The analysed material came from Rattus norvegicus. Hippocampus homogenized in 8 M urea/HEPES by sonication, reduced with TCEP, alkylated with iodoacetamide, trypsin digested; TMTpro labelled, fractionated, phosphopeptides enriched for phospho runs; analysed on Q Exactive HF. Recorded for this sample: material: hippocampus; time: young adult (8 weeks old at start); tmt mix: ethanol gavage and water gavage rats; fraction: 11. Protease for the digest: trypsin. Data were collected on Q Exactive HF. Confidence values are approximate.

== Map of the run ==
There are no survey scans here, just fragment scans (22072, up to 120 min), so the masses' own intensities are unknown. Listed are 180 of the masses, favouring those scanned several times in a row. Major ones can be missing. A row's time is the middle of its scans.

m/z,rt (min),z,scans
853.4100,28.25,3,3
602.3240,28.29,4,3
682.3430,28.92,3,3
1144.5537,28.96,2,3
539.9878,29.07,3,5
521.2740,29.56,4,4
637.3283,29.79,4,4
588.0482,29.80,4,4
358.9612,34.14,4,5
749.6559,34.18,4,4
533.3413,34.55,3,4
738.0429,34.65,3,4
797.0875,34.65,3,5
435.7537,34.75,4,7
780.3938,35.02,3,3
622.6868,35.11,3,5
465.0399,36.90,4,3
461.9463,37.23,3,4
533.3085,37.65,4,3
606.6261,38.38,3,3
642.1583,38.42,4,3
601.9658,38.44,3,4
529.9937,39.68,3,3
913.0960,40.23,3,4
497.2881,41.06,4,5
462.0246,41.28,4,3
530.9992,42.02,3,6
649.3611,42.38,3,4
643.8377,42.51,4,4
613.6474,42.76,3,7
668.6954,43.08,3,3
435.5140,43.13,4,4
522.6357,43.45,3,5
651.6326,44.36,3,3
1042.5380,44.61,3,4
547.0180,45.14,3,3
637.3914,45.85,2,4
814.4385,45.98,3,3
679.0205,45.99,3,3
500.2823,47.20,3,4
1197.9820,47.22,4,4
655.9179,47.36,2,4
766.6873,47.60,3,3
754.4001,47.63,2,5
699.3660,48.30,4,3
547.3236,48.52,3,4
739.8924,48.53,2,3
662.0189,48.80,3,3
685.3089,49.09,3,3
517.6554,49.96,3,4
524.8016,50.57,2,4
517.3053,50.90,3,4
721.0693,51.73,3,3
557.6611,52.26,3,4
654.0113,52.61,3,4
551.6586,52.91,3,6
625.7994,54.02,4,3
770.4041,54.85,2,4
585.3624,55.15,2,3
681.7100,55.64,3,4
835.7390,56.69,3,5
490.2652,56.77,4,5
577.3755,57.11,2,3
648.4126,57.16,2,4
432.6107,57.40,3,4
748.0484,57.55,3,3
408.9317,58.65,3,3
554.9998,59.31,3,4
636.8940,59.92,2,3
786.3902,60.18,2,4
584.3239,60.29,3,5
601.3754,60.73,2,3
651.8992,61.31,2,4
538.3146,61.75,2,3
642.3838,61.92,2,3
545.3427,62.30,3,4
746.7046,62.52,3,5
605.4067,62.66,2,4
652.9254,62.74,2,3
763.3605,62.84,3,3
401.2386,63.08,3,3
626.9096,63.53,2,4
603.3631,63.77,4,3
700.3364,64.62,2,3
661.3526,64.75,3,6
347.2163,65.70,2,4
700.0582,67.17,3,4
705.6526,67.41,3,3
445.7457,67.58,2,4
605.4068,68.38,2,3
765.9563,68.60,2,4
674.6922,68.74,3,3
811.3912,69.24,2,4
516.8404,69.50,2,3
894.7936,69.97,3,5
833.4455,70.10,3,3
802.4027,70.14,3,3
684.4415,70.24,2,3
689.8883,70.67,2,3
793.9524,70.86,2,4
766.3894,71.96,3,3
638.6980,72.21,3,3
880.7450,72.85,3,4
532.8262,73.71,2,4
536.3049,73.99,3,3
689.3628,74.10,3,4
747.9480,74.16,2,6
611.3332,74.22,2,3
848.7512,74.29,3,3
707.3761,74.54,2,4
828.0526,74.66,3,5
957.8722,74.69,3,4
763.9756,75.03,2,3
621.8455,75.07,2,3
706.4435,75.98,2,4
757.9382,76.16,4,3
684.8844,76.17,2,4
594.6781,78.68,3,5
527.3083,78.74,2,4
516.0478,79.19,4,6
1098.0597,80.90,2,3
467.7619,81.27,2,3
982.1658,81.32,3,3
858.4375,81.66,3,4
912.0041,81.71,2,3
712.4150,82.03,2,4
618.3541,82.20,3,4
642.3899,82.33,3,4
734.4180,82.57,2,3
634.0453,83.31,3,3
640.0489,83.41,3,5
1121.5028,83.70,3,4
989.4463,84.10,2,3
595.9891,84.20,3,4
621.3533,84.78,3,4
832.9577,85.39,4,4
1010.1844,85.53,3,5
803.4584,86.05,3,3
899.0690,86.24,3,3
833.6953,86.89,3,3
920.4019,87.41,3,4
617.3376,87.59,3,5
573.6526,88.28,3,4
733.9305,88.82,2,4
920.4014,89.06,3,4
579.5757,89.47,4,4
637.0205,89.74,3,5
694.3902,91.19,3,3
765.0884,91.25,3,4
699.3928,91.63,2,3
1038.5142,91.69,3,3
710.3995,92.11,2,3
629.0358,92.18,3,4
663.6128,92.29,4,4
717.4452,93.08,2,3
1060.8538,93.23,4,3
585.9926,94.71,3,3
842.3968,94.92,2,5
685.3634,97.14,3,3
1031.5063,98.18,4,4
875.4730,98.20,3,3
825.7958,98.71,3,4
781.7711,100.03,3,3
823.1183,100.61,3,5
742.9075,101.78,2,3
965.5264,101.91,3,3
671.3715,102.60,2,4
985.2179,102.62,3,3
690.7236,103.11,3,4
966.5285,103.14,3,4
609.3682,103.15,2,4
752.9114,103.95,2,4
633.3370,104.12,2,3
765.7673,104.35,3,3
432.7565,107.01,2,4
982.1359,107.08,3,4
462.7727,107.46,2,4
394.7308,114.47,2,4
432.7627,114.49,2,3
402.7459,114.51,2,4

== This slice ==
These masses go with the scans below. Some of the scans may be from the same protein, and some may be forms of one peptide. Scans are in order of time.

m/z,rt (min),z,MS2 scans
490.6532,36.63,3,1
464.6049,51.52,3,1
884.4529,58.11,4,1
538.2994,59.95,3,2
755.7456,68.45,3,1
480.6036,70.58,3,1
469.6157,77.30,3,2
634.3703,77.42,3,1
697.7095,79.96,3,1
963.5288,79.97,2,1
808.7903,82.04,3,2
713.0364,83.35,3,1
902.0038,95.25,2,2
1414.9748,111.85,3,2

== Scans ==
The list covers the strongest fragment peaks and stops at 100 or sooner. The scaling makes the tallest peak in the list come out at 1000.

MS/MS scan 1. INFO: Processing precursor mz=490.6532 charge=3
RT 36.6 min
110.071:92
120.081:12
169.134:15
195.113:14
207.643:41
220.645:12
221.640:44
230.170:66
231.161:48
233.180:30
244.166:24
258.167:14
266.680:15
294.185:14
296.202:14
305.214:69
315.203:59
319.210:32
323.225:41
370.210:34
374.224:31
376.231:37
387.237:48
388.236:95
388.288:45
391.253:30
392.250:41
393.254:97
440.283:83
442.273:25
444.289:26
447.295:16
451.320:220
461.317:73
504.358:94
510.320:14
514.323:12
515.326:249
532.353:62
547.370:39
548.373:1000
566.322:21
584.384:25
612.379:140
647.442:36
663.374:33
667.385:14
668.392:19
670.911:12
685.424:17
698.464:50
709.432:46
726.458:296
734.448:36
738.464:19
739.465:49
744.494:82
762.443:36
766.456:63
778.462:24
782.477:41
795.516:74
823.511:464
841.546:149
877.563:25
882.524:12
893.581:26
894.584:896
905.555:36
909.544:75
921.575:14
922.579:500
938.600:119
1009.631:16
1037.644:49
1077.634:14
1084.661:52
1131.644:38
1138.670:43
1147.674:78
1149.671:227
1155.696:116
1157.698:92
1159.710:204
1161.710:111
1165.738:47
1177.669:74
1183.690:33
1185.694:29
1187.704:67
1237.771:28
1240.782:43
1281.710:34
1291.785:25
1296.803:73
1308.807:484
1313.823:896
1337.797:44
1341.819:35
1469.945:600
First choice: (+304.21)-RAPPPVPK(+304.21) [99%]
From: Disks large-associated protein 1 (Dlgap1, P97836)
Annotation: 231.161 = b1++, 258.167 = b2-NH3++, 266.680 = b2++, 305.214 = whole tag, 315.203 = b3++, 451.320 = y1+, 461.317 = b1+, 504.358 = a2+, 510.320 = b7++, 515.326 = b2-NH3+, 532.353 = b2+, 548.373 = y2+, 612.379 = b3-NH3+, 647.442 = y3+, 698.464 = a4+, 709.432 = b4-NH3+, 726.458 = b4+, 744.494 = y4+, 795.516 = a5+, 823.511 = b5+, 841.546 = y5+, 894.584 = a6+, 905.555 = b6-NH3+, 921.575 = y6-NH3+, 922.579 = b6+, 938.600 = y6+, 1009.631 = y7+, 1469.945 = prec+

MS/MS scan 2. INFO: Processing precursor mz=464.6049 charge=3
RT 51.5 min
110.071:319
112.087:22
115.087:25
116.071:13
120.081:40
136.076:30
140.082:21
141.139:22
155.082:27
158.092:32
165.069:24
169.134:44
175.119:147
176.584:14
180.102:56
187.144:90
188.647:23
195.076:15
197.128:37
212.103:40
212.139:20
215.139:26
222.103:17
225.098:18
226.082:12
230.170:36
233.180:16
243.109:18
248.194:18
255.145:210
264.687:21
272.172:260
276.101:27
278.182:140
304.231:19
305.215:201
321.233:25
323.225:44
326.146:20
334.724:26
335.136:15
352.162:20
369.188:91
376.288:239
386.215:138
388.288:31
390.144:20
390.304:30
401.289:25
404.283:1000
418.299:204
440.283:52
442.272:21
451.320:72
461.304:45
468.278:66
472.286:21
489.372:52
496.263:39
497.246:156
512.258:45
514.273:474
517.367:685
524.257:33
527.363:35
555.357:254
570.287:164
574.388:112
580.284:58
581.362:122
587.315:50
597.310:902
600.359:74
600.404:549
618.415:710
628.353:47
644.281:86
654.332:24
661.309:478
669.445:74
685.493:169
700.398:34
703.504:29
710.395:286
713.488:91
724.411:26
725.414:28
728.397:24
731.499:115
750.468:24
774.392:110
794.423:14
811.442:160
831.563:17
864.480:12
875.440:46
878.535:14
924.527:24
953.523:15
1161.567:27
First choice: (+304.21)-VITIM(+15.99)QNPR [99%]
From: Small ribosomal subunit protein uS13 (Rps18, P62271)
Annotation: 112.087 = imm(R-NH3), 158.092 = y1-NH3+, 175.119 = y1+, 187.144 = internal IT-CO, 197.128 = internal IT-H2O, 212.103 = internal NP, 215.139 = internal IT, 243.109 = internal QN, 255.145 = y2-NH3+, 272.172 = y2+, 276.101 = internal M(+15.99)Q, 305.215 = whole tag, 369.188 = y3-NH3+, 376.288 = a1+, 386.215 = y3+, 390.144 = internal M(+15.99)QN, 404.283 = b1+, 489.372 = a2+, 496.263 = y4-H2O+, 497.246 = y4-NH3+, 514.273 = y4+, 517.367 = b2+, 597.310 = y5-CH4SO+, 600.404 = b3-H2O+, 618.415 = b3+, 644.281 = y5-NH3+, 661.309 = y5+, 703.504 = a4+, 710.395 = y6-CH4SO+, 713.488 = b4-H2O+, 731.499 = b4+, 774.392 = y6+, 811.442 = y7-CH4SO+, 875.440 = y7+, 878.535 = b5+, 924.527 = y8-CH4SO+

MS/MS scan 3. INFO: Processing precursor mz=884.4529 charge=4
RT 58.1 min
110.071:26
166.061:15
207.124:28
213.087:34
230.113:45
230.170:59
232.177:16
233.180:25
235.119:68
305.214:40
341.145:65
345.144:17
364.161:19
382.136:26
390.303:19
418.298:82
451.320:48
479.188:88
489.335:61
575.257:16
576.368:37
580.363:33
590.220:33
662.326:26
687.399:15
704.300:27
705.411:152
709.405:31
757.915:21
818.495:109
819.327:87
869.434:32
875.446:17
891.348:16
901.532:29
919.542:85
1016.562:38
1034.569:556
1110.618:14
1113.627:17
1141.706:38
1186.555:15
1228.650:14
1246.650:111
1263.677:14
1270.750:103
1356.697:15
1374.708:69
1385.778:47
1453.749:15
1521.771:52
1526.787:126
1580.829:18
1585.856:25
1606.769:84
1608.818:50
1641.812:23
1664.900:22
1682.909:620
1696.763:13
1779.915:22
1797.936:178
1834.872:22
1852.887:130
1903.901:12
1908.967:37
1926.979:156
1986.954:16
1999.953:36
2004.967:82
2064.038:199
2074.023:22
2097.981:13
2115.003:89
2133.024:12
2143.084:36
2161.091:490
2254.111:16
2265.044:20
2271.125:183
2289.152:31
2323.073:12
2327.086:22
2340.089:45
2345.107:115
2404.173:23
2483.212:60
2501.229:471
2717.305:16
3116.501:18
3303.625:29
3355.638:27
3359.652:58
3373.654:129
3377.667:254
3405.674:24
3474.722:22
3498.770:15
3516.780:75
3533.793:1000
First choice: (+304.21)-LASELTDPDQPHEDPAEDEK(+304.21)EEK(+304.21) [99%]
From: Sodium-dependent phosphate transporter 2 (Slc20a2, Q63488)
Annotation: 110.071 = imm(H), 207.124 = internal PH-CO, 213.087 = internal DP, 235.119 = internal PH, 305.214 = whole tag, 341.145 = internal PDQ, 364.161 = internal PHE, 382.136 = internal HED, 390.303 = a1+, 418.298 = b1+, 451.320 = y1+, 479.188 = internal PHED, 489.335 = b2+, 575.257 = internal PDQPH, 576.368 = b3+, 580.363 = y2+, 687.399 = b4-H2O+, 704.300 = internal PDQPHE, 705.411 = b4+, 709.405 = y3+, 757.915 = y7++, 818.495 = b5+, 869.434 = b13++, 901.532 = b6-H2O+, 919.542 = b6+, 1016.562 = b7-H2O+, 1034.569 = b7+, 1141.706 = y4+, 1246.650 = b9+, 1270.750 = y5+, 1356.697 = b10-H2O+, 1374.708 = b10+, 1385.778 = y6+, 1453.749 = b11-H2O+, 1580.829 = a12+, 1585.856 = y8+, 1608.818 = b12+, 1664.900 = y9-H2O+, 1682.909 = y9+, 1779.915 = y10-H2O+, 1797.936 = y10+, 1834.872 = b14-H2O+, 1852.887 = b14+, 1908.967 = y11-H2O+, 1926.979 = y11+, 2064.038 = y12+, 2143.084 = y13-H2O+, 2161.091 = y13+, 2265.044 = b18+, 2271.125 = y14-H2O+, 2289.152 = y14+, 2404.173 = y15+, 2483.212 = y16-H2O+, 2501.229 = y16+, 2717.305 = y18+

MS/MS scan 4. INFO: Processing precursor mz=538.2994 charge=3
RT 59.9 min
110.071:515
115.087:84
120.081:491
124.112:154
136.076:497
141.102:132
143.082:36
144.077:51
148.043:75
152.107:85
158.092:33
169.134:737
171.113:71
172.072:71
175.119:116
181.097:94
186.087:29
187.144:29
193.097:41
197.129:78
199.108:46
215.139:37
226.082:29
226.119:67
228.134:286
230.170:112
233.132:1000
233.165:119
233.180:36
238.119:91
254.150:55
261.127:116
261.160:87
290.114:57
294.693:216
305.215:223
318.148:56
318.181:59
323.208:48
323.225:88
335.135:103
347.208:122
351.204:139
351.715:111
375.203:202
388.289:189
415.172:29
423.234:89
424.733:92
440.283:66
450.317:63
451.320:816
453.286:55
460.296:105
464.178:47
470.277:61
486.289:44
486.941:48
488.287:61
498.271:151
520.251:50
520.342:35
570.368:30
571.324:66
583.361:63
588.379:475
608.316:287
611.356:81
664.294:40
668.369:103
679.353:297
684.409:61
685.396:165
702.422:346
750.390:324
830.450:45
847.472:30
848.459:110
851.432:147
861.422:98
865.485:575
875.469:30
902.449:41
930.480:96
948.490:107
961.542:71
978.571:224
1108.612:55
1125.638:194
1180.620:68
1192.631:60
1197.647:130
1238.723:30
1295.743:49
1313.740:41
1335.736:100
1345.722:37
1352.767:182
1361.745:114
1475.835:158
First choice: M(+15.99)IGGLFIYNHK(+304.21) [99%]
From: AP-2 complex subunit mu (Ap2m1, P84092)
Annotation: 110.071 = imm(H), 120.081 = imm(F), 136.076 = imm(Y), 171.113 = internal IG, 197.129 = b2-CH4SO+, 228.134 = internal IGG, 233.132 = a2+, 233.165 = internal LF-CO, 254.150 = b3-CH4SO+, 261.127 = b2+, 261.160 = internal LF, 294.693 = y2++, 305.215 = whole tag, 318.148 = b3+, 318.181 = internal GLF, 351.715 = y3++, 375.203 = internal GGLF, 415.172 = internal YNH, 424.733 = y4-NH3++, 451.320 = y1+, 570.368 = y2-H2O+, 571.324 = b6-CH4SO+, 588.379 = y2+, 611.356 = y7-NH3++, 668.369 = y9-NH3++, 684.409 = y3-H2O+, 685.396 = y3-NH3+, 702.422 = y3+, 847.472 = y4-H2O+, 848.459 = y4-NH3+, 865.485 = y4+, 961.542 = y5-NH3+, 978.571 = y5+, 1108.612 = y6-NH3+, 1125.638 = y6+, 1238.723 = y7+, 1295.743 = y8+, 1335.736 = y9-NH3+, 1352.767 = y9+

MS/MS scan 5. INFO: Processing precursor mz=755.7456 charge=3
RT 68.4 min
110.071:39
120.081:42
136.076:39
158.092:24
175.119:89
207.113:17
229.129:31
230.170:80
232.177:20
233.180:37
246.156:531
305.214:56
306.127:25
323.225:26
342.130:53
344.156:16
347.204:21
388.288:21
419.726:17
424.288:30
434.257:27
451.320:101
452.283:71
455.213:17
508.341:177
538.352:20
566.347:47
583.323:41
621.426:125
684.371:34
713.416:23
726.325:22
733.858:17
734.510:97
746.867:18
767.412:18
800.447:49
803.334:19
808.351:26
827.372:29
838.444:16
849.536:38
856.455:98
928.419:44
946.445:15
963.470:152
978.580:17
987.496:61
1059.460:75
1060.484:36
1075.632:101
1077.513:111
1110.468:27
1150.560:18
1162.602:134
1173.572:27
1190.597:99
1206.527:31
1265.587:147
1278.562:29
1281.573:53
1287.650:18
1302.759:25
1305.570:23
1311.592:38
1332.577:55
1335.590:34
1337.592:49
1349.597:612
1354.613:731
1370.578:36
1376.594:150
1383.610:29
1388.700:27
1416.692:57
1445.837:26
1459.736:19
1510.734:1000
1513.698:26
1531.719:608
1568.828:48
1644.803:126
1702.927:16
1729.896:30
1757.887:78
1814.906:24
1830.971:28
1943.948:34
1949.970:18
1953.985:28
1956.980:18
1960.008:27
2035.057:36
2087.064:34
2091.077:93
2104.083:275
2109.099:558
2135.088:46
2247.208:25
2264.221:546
First choice: (+304.21)-EEREN(+0.98)NLPEDILGK(+304.21) [95%]
From: Disks large-associated protein 1 (Dlgap1, P97836)
Annotation: 305.214 = whole tag, 342.130 = internal PED, 434.257 = b1+, 451.320 = y1+, 455.213 = internal LPED, 508.341 = y2+, 621.426 = y3+, 734.510 = y4+, 849.536 = y5+, 946.445 = b5-NH3+, 963.470 = b5+, 978.580 = y6+, 1060.484 = b6-NH3+, 1075.632 = y7+, 1077.513 = b6+, 1162.602 = a7+, 1173.572 = b7-NH3+, 1190.597 = b7+, 1287.650 = b8+, 1302.759 = y9+, 1388.700 = a9+, 1416.692 = b9+, 1513.698 = b10-H2O+, 1531.719 = b10+, 1644.803 = b11+, 1702.927 = y12+, 1729.896 = a12+, 1757.887 = b12+, 1814.906 = b13+

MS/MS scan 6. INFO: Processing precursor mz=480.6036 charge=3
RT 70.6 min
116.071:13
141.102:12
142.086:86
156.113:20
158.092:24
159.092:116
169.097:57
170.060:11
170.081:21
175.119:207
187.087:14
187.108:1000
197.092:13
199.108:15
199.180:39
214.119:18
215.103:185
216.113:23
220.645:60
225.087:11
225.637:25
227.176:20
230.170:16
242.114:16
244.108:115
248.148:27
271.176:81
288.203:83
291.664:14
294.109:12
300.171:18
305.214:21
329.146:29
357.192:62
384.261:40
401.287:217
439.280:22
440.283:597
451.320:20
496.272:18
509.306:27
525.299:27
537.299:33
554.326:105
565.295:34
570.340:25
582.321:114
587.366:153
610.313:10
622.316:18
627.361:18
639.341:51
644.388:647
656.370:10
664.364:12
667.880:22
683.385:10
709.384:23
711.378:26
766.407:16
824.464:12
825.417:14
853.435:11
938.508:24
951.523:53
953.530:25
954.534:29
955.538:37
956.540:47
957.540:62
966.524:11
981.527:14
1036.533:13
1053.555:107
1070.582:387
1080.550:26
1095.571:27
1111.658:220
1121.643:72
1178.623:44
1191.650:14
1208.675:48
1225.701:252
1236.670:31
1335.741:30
First choice: (+304.21)-DVNYGWLIR [99%]
From: Cytochrome b (CYTB, R9TL61)
Annotation: 158.092 = y1-NH3+, 159.092 = imm(W), 175.119 = y1+, 271.176 = y2-NH3+, 288.203 = y2+, 305.214 = whole tag, 357.192 = internal GWL, 384.261 = y3-NH3+, 401.287 = y3+, 570.340 = y4-NH3+, 587.366 = y4+, 627.361 = y5-NH3+, 644.388 = y5+, 853.435 = b5+

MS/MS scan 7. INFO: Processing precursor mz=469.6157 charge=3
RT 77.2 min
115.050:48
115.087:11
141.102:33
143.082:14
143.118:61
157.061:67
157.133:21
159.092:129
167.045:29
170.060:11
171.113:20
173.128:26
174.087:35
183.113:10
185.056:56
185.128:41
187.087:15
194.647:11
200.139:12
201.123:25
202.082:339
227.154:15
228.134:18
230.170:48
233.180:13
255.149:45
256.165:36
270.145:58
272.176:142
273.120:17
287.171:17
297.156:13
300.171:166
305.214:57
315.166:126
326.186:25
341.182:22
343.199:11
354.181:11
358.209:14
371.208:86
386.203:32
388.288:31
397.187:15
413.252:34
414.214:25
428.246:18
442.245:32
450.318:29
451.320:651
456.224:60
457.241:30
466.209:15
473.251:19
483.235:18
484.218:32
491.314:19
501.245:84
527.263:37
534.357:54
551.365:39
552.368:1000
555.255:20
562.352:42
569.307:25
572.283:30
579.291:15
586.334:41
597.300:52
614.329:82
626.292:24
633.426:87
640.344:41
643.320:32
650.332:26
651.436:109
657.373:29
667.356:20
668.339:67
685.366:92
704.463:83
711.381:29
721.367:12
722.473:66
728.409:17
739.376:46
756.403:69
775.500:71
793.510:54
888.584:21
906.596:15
First choice: SNIWLAAVTK(+304.21) [99%]
From: AP-2 complex subunit mu (Ap2m1, P84092)
Annotation: 115.087 = internal AA-CO, 143.082 = internal AA, 143.118 = internal AV-CO, 157.133 = internal LA-CO, 159.092 = imm(W), 171.113 = internal AV, 173.128 = internal VT-CO, 174.087 = a2+, 183.113 = internal VT-H2O, 185.056 = b2-NH3+, 185.128 = internal LA, 200.139 = internal NI-CO, 201.123 = internal VT, 202.082 = b2+, 228.134 = internal NI, 256.165 = internal LAA, 272.176 = internal IW-CO, 287.171 = a3+, 297.156 = b3-H2O+, 300.171 = internal IW, 305.214 = whole tag, 315.166 = b3+, 343.199 = internal AAVT, 371.208 = internal WLA, 413.252 = internal IWL, 414.214 = internal NIW, 442.245 = internal WLAA, 451.320 = y1+, 473.251 = a4+, 483.235 = b4-H2O+, 484.218 = b4-NH3+, 501.245 = b4+, 534.357 = y2-H2O+, 552.368 = y2+, 586.334 = a5+, 597.300 = b5-NH3+, 614.329 = b5+, 633.426 = y3-H2O+, 651.436 = y3+, 657.373 = a6+, 667.356 = b6-H2O+, 668.339 = b6-NH3+, 685.366 = b6+, 704.463 = y4-H2O+, 722.473 = y4+, 728.409 = a7+, 739.376 = b7-NH3+, 756.403 = b7+, 775.500 = y5-H2O+, 793.510 = y5+, 888.584 = y6-H2O+, 906.596 = y6+

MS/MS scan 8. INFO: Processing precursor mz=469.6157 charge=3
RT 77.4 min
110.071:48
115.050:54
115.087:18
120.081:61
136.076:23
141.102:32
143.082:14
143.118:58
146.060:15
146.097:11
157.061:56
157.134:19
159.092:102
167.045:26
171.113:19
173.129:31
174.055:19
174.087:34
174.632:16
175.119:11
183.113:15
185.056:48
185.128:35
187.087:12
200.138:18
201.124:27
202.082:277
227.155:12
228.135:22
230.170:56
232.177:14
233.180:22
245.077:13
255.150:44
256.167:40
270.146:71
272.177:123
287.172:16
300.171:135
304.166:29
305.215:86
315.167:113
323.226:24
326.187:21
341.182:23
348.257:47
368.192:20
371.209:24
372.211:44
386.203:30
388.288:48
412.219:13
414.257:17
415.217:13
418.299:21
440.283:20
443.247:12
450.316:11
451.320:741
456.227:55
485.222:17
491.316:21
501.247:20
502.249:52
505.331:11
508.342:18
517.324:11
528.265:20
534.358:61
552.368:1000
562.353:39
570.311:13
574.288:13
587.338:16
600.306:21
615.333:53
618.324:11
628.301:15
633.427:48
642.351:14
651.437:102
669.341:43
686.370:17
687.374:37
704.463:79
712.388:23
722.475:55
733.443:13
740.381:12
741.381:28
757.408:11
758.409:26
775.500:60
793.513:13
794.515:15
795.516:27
The same precursor as scan 7 and at about the same time. Shared peaks include that scan's b2+, b3+, b4+, y1+, y2+, y3+, y4+ and y5+.
First choice: SNIWLAAVTK(+304.21) [99%]
From: AP-2 complex subunit mu (Ap2m1, P84092)
Annotation: 115.087 = internal AA-CO, 143.082 = internal AA, 143.118 = internal AV-CO, 157.134 = internal LA-CO, 159.092 = imm(W), 171.113 = internal AV, 173.129 = internal VT-CO, 174.087 = a2+, 183.113 = internal VT-H2O, 185.056 = b2-NH3+, 185.128 = internal LA, 200.138 = internal NI-CO, 201.124 = internal VT, 202.082 = b2+, 228.135 = internal NI, 256.167 = internal LAA, 272.177 = internal IW-CO, 287.172 = a3+, 300.171 = internal IW, 305.215 = whole tag, 315.167 = b3+, 371.209 = internal WLA, 451.320 = y1+, 501.247 = b4+, 534.358 = y2-H2O+, 552.368 = y2+, 633.427 = y3-H2O+, 651.437 = y3+, 704.463 = y4-H2O+, 722.475 = y4+, 775.500 = y5-H2O+, 793.513 = y5+

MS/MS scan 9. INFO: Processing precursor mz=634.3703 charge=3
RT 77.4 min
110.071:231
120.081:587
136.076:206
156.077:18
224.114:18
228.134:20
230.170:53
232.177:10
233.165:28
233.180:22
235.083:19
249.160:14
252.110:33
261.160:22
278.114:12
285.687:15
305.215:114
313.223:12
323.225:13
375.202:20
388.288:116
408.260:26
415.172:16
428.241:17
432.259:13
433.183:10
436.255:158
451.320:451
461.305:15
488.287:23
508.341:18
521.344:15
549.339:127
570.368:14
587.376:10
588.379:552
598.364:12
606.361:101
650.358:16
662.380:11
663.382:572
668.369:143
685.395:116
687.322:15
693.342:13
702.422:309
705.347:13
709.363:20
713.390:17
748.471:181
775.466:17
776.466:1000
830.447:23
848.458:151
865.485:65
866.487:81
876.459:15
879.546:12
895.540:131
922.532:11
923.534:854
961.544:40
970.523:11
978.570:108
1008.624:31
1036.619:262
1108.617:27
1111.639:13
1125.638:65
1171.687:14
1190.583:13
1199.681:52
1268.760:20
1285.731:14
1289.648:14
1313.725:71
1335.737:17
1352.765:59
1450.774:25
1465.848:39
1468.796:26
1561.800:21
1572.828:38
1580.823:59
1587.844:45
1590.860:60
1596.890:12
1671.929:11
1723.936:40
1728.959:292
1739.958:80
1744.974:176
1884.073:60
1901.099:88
Against scan 4, this peptide measures about 288.21 Da heavier. Recurring here: scan 4's y1+, y2+, y3+, y4+, y5+, y6+ and y9+. Moved by the same mass: scan 4's b2+ to 549.339, b3+ to 606.361.
First choice: (+304.21)-MIGGLFIYNHK(+304.21) [99%]
From: AP-2 complex subunit mu (Ap2m1, P84092)
Annotation: 110.071 = imm(H), 120.081 = imm(F), 136.076 = imm(Y), 224.114 = internal NH-CO, 228.134 = internal IGG, 233.165 = internal LF-CO, 252.110 = internal NH, 261.160 = internal LF, 278.114 = internal YN, 305.215 = whole tag, 375.202 = internal GGLF, 408.260 = a1+, 415.172 = internal YNH, 436.255 = b1+, 451.320 = y1+, 521.344 = a2+, 549.339 = b2+, 570.368 = y2-H2O+, 588.379 = y2+, 606.361 = b3+, 663.382 = b4+, 668.369 = y9-NH3++, 685.395 = y3-NH3+, 702.422 = y3+, 748.471 = a5+, 776.466 = b5+, 848.458 = y4-NH3+, 865.485 = y4+, 895.540 = a6+, 923.534 = b6+, 961.544 = y5-NH3+, 978.570 = y5+, 1008.624 = a7+, 1036.619 = b7+, 1108.617 = y6-NH3+, 1125.638 = y6+, 1171.687 = a8+, 1199.681 = b8+, 1285.731 = a9+, 1313.725 = b9+, 1335.737 = y9-NH3+, 1352.765 = y9+, 1450.774 = b10+, 1465.848 = y10+, 1901.099 = prec+

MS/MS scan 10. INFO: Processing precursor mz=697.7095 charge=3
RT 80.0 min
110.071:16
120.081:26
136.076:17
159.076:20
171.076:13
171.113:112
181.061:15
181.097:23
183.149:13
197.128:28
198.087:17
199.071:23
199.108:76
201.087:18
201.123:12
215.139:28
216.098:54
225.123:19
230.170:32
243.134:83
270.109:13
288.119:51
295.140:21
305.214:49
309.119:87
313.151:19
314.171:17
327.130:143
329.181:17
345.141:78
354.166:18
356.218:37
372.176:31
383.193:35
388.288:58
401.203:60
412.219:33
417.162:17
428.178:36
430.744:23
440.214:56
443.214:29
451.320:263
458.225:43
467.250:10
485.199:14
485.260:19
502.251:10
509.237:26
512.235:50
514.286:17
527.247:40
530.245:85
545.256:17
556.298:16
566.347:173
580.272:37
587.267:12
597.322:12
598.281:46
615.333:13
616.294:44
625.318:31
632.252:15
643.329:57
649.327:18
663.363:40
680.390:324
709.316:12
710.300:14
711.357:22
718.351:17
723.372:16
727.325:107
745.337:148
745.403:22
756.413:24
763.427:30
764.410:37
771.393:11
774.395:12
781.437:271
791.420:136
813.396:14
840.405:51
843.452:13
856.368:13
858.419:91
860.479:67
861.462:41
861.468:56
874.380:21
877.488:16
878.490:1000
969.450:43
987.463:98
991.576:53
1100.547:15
First choice: ESQISAEIELLPTNDK(+304.21) [99%]
From: AP-2 complex subunit mu (Ap2m1, P84092)
Annotation: 159.076 = internal SA, 171.113 = internal PT-CO, 181.097 = internal PT-H2O, 198.087 = internal SQ-H2O, 199.071 = b2-H2O+, 199.108 = internal PT, 201.087 = internal AE, 201.123 = internal IS, 215.139 = internal EI-CO, 216.098 = internal SQ, 225.123 = internal EI-H2O, 243.134 = internal EI, 270.109 = internal SAE-H2O, 288.119 = internal SAE, 295.140 = internal PTN-H2O, 305.214 = whole tag, 313.151 = internal PTN, 314.171 = internal AEI, 327.130 = b3-H2O+, 329.181 = internal SQI, 345.141 = b3+, 354.166 = internal EIE-H2O, 356.218 = internal IEL, 372.176 = internal EIE, 401.203 = internal ISAE, 428.178 = internal PTND, 430.744 = y5-H2O++, 440.214 = b4-H2O+, 443.214 = internal AEIE, 451.320 = y1+, 458.225 = b4+, 485.260 = internal EIEL, 527.247 = b5-H2O+, 545.256 = b5+, 566.347 = y2+, 598.281 = b6-H2O+, 616.294 = b6+, 663.363 = y3-NH3+, 680.390 = y3+, 727.325 = b7-H2O+, 745.337 = b7+, 763.427 = y4-H2O+, 764.410 = y4-NH3+, 781.437 = y4+, 840.405 = b8-H2O+, 858.419 = b8+, 860.479 = y5-H2O+, 861.462 = y5-NH3+, 878.490 = y5+, 969.450 = b9-H2O+, 987.463 = b9+, 991.576 = y6+, 1100.547 = b10+

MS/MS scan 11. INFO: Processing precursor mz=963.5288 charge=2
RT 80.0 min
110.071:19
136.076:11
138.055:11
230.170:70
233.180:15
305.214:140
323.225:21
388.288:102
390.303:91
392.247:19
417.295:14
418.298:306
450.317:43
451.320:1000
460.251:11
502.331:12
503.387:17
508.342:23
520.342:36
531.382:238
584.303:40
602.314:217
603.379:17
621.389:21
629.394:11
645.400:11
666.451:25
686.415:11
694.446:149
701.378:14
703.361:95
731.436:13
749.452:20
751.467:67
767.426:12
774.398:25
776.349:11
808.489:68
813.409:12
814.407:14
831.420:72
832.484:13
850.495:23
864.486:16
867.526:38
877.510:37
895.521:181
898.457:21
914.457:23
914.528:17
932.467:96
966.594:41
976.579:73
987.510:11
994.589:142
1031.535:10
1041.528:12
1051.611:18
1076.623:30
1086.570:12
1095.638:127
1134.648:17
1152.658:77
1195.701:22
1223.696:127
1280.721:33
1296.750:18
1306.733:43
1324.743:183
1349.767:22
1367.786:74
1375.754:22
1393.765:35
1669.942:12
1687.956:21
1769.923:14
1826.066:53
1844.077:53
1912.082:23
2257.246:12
First choice: (+304.21)-IIYGGSVTGATC(+47.98)K(+304.21) [90%]
From: Triosephosphate isomerase (Tpi1, P48500)
Annotation: 136.076 = imm(Y), 305.214 = whole tag, 390.303 = a1+, 418.298 = b1+, 451.320 = y1+, 503.387 = a2+, 531.382 = b2+, 584.303 = y2-H2O+, 602.314 = y2+, 666.451 = a3+, 694.446 = b3+, 703.361 = y3+, 751.467 = b4+, 774.398 = y4+, 808.489 = b5+, 813.409 = y5-H2O+, 831.420 = y5+, 867.526 = a6+, 877.510 = b6-H2O+, 895.521 = b6+, 914.457 = y6-H2O+, 932.467 = y6+, 966.594 = a7+, 976.579 = b7-H2O+, 994.589 = b7+, 1031.535 = y7+, 1095.638 = b8+, 1134.648 = b9-H2O+, 1152.658 = b9+, 1195.701 = a10+, 1223.696 = b10+, 1296.750 = a11+, 1306.733 = b11-H2O+, 1324.743 = b11+

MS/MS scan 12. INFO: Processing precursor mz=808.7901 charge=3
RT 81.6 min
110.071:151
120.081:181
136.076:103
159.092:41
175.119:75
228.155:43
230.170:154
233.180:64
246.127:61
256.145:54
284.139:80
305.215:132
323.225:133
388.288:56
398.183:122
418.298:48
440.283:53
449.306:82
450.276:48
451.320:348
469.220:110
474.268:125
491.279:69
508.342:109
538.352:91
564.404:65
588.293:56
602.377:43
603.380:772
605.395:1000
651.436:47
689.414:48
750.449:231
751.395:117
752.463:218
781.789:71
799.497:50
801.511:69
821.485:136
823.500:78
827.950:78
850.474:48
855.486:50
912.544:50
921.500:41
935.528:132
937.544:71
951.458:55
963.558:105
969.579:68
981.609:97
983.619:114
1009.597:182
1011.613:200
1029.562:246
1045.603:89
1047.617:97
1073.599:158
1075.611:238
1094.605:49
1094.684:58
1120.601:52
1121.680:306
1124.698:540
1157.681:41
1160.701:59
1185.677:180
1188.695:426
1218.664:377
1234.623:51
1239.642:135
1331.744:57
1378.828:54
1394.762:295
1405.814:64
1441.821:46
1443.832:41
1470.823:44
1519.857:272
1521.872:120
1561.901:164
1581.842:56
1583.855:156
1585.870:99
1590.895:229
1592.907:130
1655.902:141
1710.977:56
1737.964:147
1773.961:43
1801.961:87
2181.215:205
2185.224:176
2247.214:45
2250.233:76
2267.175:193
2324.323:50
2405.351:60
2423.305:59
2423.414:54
First choice: not identified

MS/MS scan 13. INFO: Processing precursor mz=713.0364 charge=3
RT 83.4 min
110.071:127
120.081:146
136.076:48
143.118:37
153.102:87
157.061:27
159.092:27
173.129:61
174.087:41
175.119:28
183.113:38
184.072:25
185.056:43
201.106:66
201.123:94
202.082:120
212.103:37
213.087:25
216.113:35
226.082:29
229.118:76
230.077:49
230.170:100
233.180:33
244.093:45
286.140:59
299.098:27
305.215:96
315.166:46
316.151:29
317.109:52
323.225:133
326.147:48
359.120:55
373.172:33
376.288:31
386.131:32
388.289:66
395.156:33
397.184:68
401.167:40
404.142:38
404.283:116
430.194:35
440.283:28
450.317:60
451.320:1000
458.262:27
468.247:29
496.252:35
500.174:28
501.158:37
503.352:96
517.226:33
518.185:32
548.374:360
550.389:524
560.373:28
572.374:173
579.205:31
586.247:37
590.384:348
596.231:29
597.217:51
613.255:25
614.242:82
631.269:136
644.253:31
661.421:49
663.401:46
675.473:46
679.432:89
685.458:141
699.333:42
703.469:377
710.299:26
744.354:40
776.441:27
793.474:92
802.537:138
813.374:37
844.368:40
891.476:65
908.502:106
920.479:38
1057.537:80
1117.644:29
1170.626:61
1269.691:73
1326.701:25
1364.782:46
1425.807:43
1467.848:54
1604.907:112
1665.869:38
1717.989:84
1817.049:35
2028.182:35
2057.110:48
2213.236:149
First choice: NSDSNLLSLDGLDNEVK(+304.21) [99%]
From: Trafficking protein particle complex subunit 8 (Trappc8, F1M9W9)
Annotation: 174.087 = a2+, 184.072 = b2-H2O+, 185.056 = b2-NH3+, 202.082 = b2+, 286.140 = internal LDG, 299.098 = b3-H2O+, 305.215 = whole tag, 315.166 = internal SNL, 316.151 = internal SLD, 317.109 = b3+, 359.120 = internal DNE, 373.172 = internal SLDG, 386.131 = b4-H2O+, 401.167 = internal DGLD, 404.142 = b4+, 430.194 = internal DSNL, 451.320 = y1+, 500.174 = b5-H2O+, 501.158 = b5-NH3+, 518.185 = b5+, 550.389 = y2+, 613.255 = b6-H2O+, 614.242 = b6-NH3+, 631.269 = b6+, 661.421 = y3-H2O+, 679.432 = y3+, 744.354 = b7+, 776.441 = y4-NH3+, 793.474 = y4+, 813.374 = b8-H2O+, 891.476 = y5-NH3+, 908.502 = y5+

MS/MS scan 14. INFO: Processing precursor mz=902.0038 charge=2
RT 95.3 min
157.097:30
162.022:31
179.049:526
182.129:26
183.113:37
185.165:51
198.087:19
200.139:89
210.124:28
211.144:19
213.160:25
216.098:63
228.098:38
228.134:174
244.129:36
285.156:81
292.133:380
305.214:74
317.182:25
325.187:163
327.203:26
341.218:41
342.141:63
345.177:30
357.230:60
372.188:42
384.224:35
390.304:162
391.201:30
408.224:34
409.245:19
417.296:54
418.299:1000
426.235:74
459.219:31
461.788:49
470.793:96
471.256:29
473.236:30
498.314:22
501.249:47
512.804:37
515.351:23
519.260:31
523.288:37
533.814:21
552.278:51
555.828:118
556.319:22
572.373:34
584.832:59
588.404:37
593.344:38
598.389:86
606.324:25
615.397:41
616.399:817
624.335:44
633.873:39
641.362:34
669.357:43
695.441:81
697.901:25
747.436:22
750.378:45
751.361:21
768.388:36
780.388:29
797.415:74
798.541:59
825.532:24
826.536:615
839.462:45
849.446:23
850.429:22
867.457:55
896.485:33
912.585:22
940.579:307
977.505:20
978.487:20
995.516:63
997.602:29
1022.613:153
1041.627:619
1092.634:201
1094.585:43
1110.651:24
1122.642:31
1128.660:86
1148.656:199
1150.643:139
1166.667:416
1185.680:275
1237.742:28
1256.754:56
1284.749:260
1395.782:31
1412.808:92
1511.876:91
First choice: (+304.21)-IPTPLNTSGVQVIC(+57.02) [99%]
From: AP-2 complex subunit mu (Ap2m1, P84092)
Annotation: 157.097 = internal GV, 179.049 = y1+, 185.165 = internal VI-CO, 198.087 = internal NT-H2O, 200.139 = internal LN-CO, 211.144 = internal PL, 213.160 = internal VI, 216.098 = internal NT, 228.134 = internal LN, 244.129 = internal SGV, 285.156 = internal GVQ, 292.133 = y2+, 305.214 = whole tag, 325.187 = internal PLN, 327.203 = internal VQV, 341.218 = internal QVI, 345.177 = internal TSGV, 372.188 = internal SGVQ, 384.224 = internal GVQV, 390.304 = a1+, 391.201 = y3+, 409.245 = internal PTPL, 418.299 = b1+, 426.235 = internal TPLN, 501.249 = y4-H2O+, 515.351 = b2+, 519.260 = y4+, 523.288 = internal PTPLN, 588.404 = a3+, 598.389 = b3-H2O+, 616.399 = b3+, 624.335 = internal PTPLNT, 695.441 = b4-H2O+, 798.541 = a5+, 826.536 = b5+, 912.585 = a6+, 940.579 = b6+, 1041.627 = b7+, 1110.651 = b8-H2O+, 1128.660 = b8+, 1185.680 = b9+, 1256.754 = a10+, 1284.749 = b10+, 1395.782 = b11-NH3+, 1412.808 = b11+, 1511.876 = b12+

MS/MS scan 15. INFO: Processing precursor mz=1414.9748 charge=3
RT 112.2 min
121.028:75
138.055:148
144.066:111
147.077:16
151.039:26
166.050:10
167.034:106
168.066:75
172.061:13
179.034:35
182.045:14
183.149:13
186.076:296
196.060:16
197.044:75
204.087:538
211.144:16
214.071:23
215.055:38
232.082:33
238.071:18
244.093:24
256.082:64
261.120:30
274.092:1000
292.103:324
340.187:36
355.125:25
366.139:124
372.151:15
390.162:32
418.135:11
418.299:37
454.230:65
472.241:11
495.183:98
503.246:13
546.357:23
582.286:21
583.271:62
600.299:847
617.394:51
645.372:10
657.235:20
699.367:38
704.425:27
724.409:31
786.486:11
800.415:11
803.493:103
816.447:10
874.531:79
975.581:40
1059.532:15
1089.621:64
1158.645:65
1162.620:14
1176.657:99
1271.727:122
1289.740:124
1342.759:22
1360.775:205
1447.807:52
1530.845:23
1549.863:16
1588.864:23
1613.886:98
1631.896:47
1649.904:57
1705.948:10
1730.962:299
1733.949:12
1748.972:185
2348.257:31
First choice: (+304.21)-IQASVATNSIASTTVPLENQ with O-linked sugar of composition HexNAc2Hex2NeuAc4 (+1894.646 Da) (unlocalised) [90%]
From: Apolipoprotein E (Apoe, P02650)
Annotation: 138.055 = oxonium HexNAc fragment, 144.066 = oxonium HexNAc fragment, 147.077 = y1+, 168.066 = oxonium HexNAc-2H2O, 183.149 = internal PL-CO, 186.076 = oxonium HexNAc-H2O, 204.087 = oxonium HexNAc, 211.144 = internal PL, 244.093 = y2-NH3+, 261.120 = y2+, 274.092 = oxonium NeuAc-H2O, 292.103 = oxonium NeuAc, 340.187 = internal PLE, 366.139 = oxonium HexHexNAc, 372.151 = y3-H2O+, 390.162 = y3+, 418.299 = b1+, 454.230 = internal PLEN, 503.246 = y4+, 546.357 = b2+, 582.286 = y5-H2O+, 583.271 = y5-NH3+, 600.299 = y5+, 617.394 = b3+, 657.235 = oxonium HexHexNAcNeuAc, 699.367 = y6+, 704.425 = b4+, 800.415 = y7+, 803.493 = b5+, 874.531 = b6+, 975.581 = b7+, 1059.532 = y10+, 1089.621 = b8+, 1158.645 = b9-H2O+, 1176.657 = b9+, 1271.727 = b10-H2O+, 1289.740 = b10+, 1342.759 = b11-H2O+, 1360.775 = b11+, 1447.807 = b12+, 1530.845 = b13-H2O+, 1631.896 = b14-H2O+, 1649.904 = b14+, 1730.962 = b15-H2O+, 1748.972 = b15+, 2348.257 = Y0+

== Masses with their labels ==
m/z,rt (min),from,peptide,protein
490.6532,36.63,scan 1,(+304.21)-RAPPPVPK(+304.21),Dlgap1
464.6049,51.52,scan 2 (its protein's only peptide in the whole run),(+304.21)-VITIM(+15.99)QNPR,Rps18 (rests on one peptide)
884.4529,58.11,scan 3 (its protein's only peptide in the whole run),(+304.21)-LASELTDPDQPHEDPAEDEK(+304.21)EEK(+304.21),Slc20a2 (rests on one peptide)
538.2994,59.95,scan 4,M(+15.99)IGGLFIYNHK(+304.21),Ap2m1
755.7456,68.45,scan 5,(+304.21)-EEREN(+0.98)NLPEDILGK(+304.21),Dlgap1
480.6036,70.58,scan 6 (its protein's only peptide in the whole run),(+304.21)-DVNYGWLIR,CYTB (rests on one peptide)
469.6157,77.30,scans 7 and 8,SNIWLAAVTK(+304.21),Ap2m1
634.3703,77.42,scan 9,(+304.21)-MIGGLFIYNHK(+304.21),Ap2m1
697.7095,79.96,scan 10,ESQISAEIELLPTNDK(+304.21),Ap2m1
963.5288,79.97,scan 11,(+304.21)-IIYGGSVTGATC(+47.98)K(+304.21),Tpi1
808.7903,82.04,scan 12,unassigned,-
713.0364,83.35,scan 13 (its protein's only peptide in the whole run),NSDSNLLSLDGLDNEVK(+304.21),Trappc8 (rests on one peptide)
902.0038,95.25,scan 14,(+304.21)-IPTPLNTSGVQVIC(+57.02),Ap2m1
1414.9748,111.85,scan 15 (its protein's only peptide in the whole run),(+304.21)-IQASVATNSIASTTVPLENQ + O-linked sugar of composition HexNAc2Hex2NeuAc4 (+1894.646 Da) (site open),Apoe (rests on one peptide)

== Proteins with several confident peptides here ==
- Scans 1 and 5: 2 peptides of Disks large-associated protein 1 (Dlgap1, P97836). These scans cover residues 832-845 and 926-933 of its 992 residues.
- Scans 4, 7, 8, 9, 10 and 14: 4 peptides of AP-2 complex subunit mu (Ap2m1, P84092). These scans cover residues 1-11, 61-70, 324-337 and 363-378 of its 435 residues.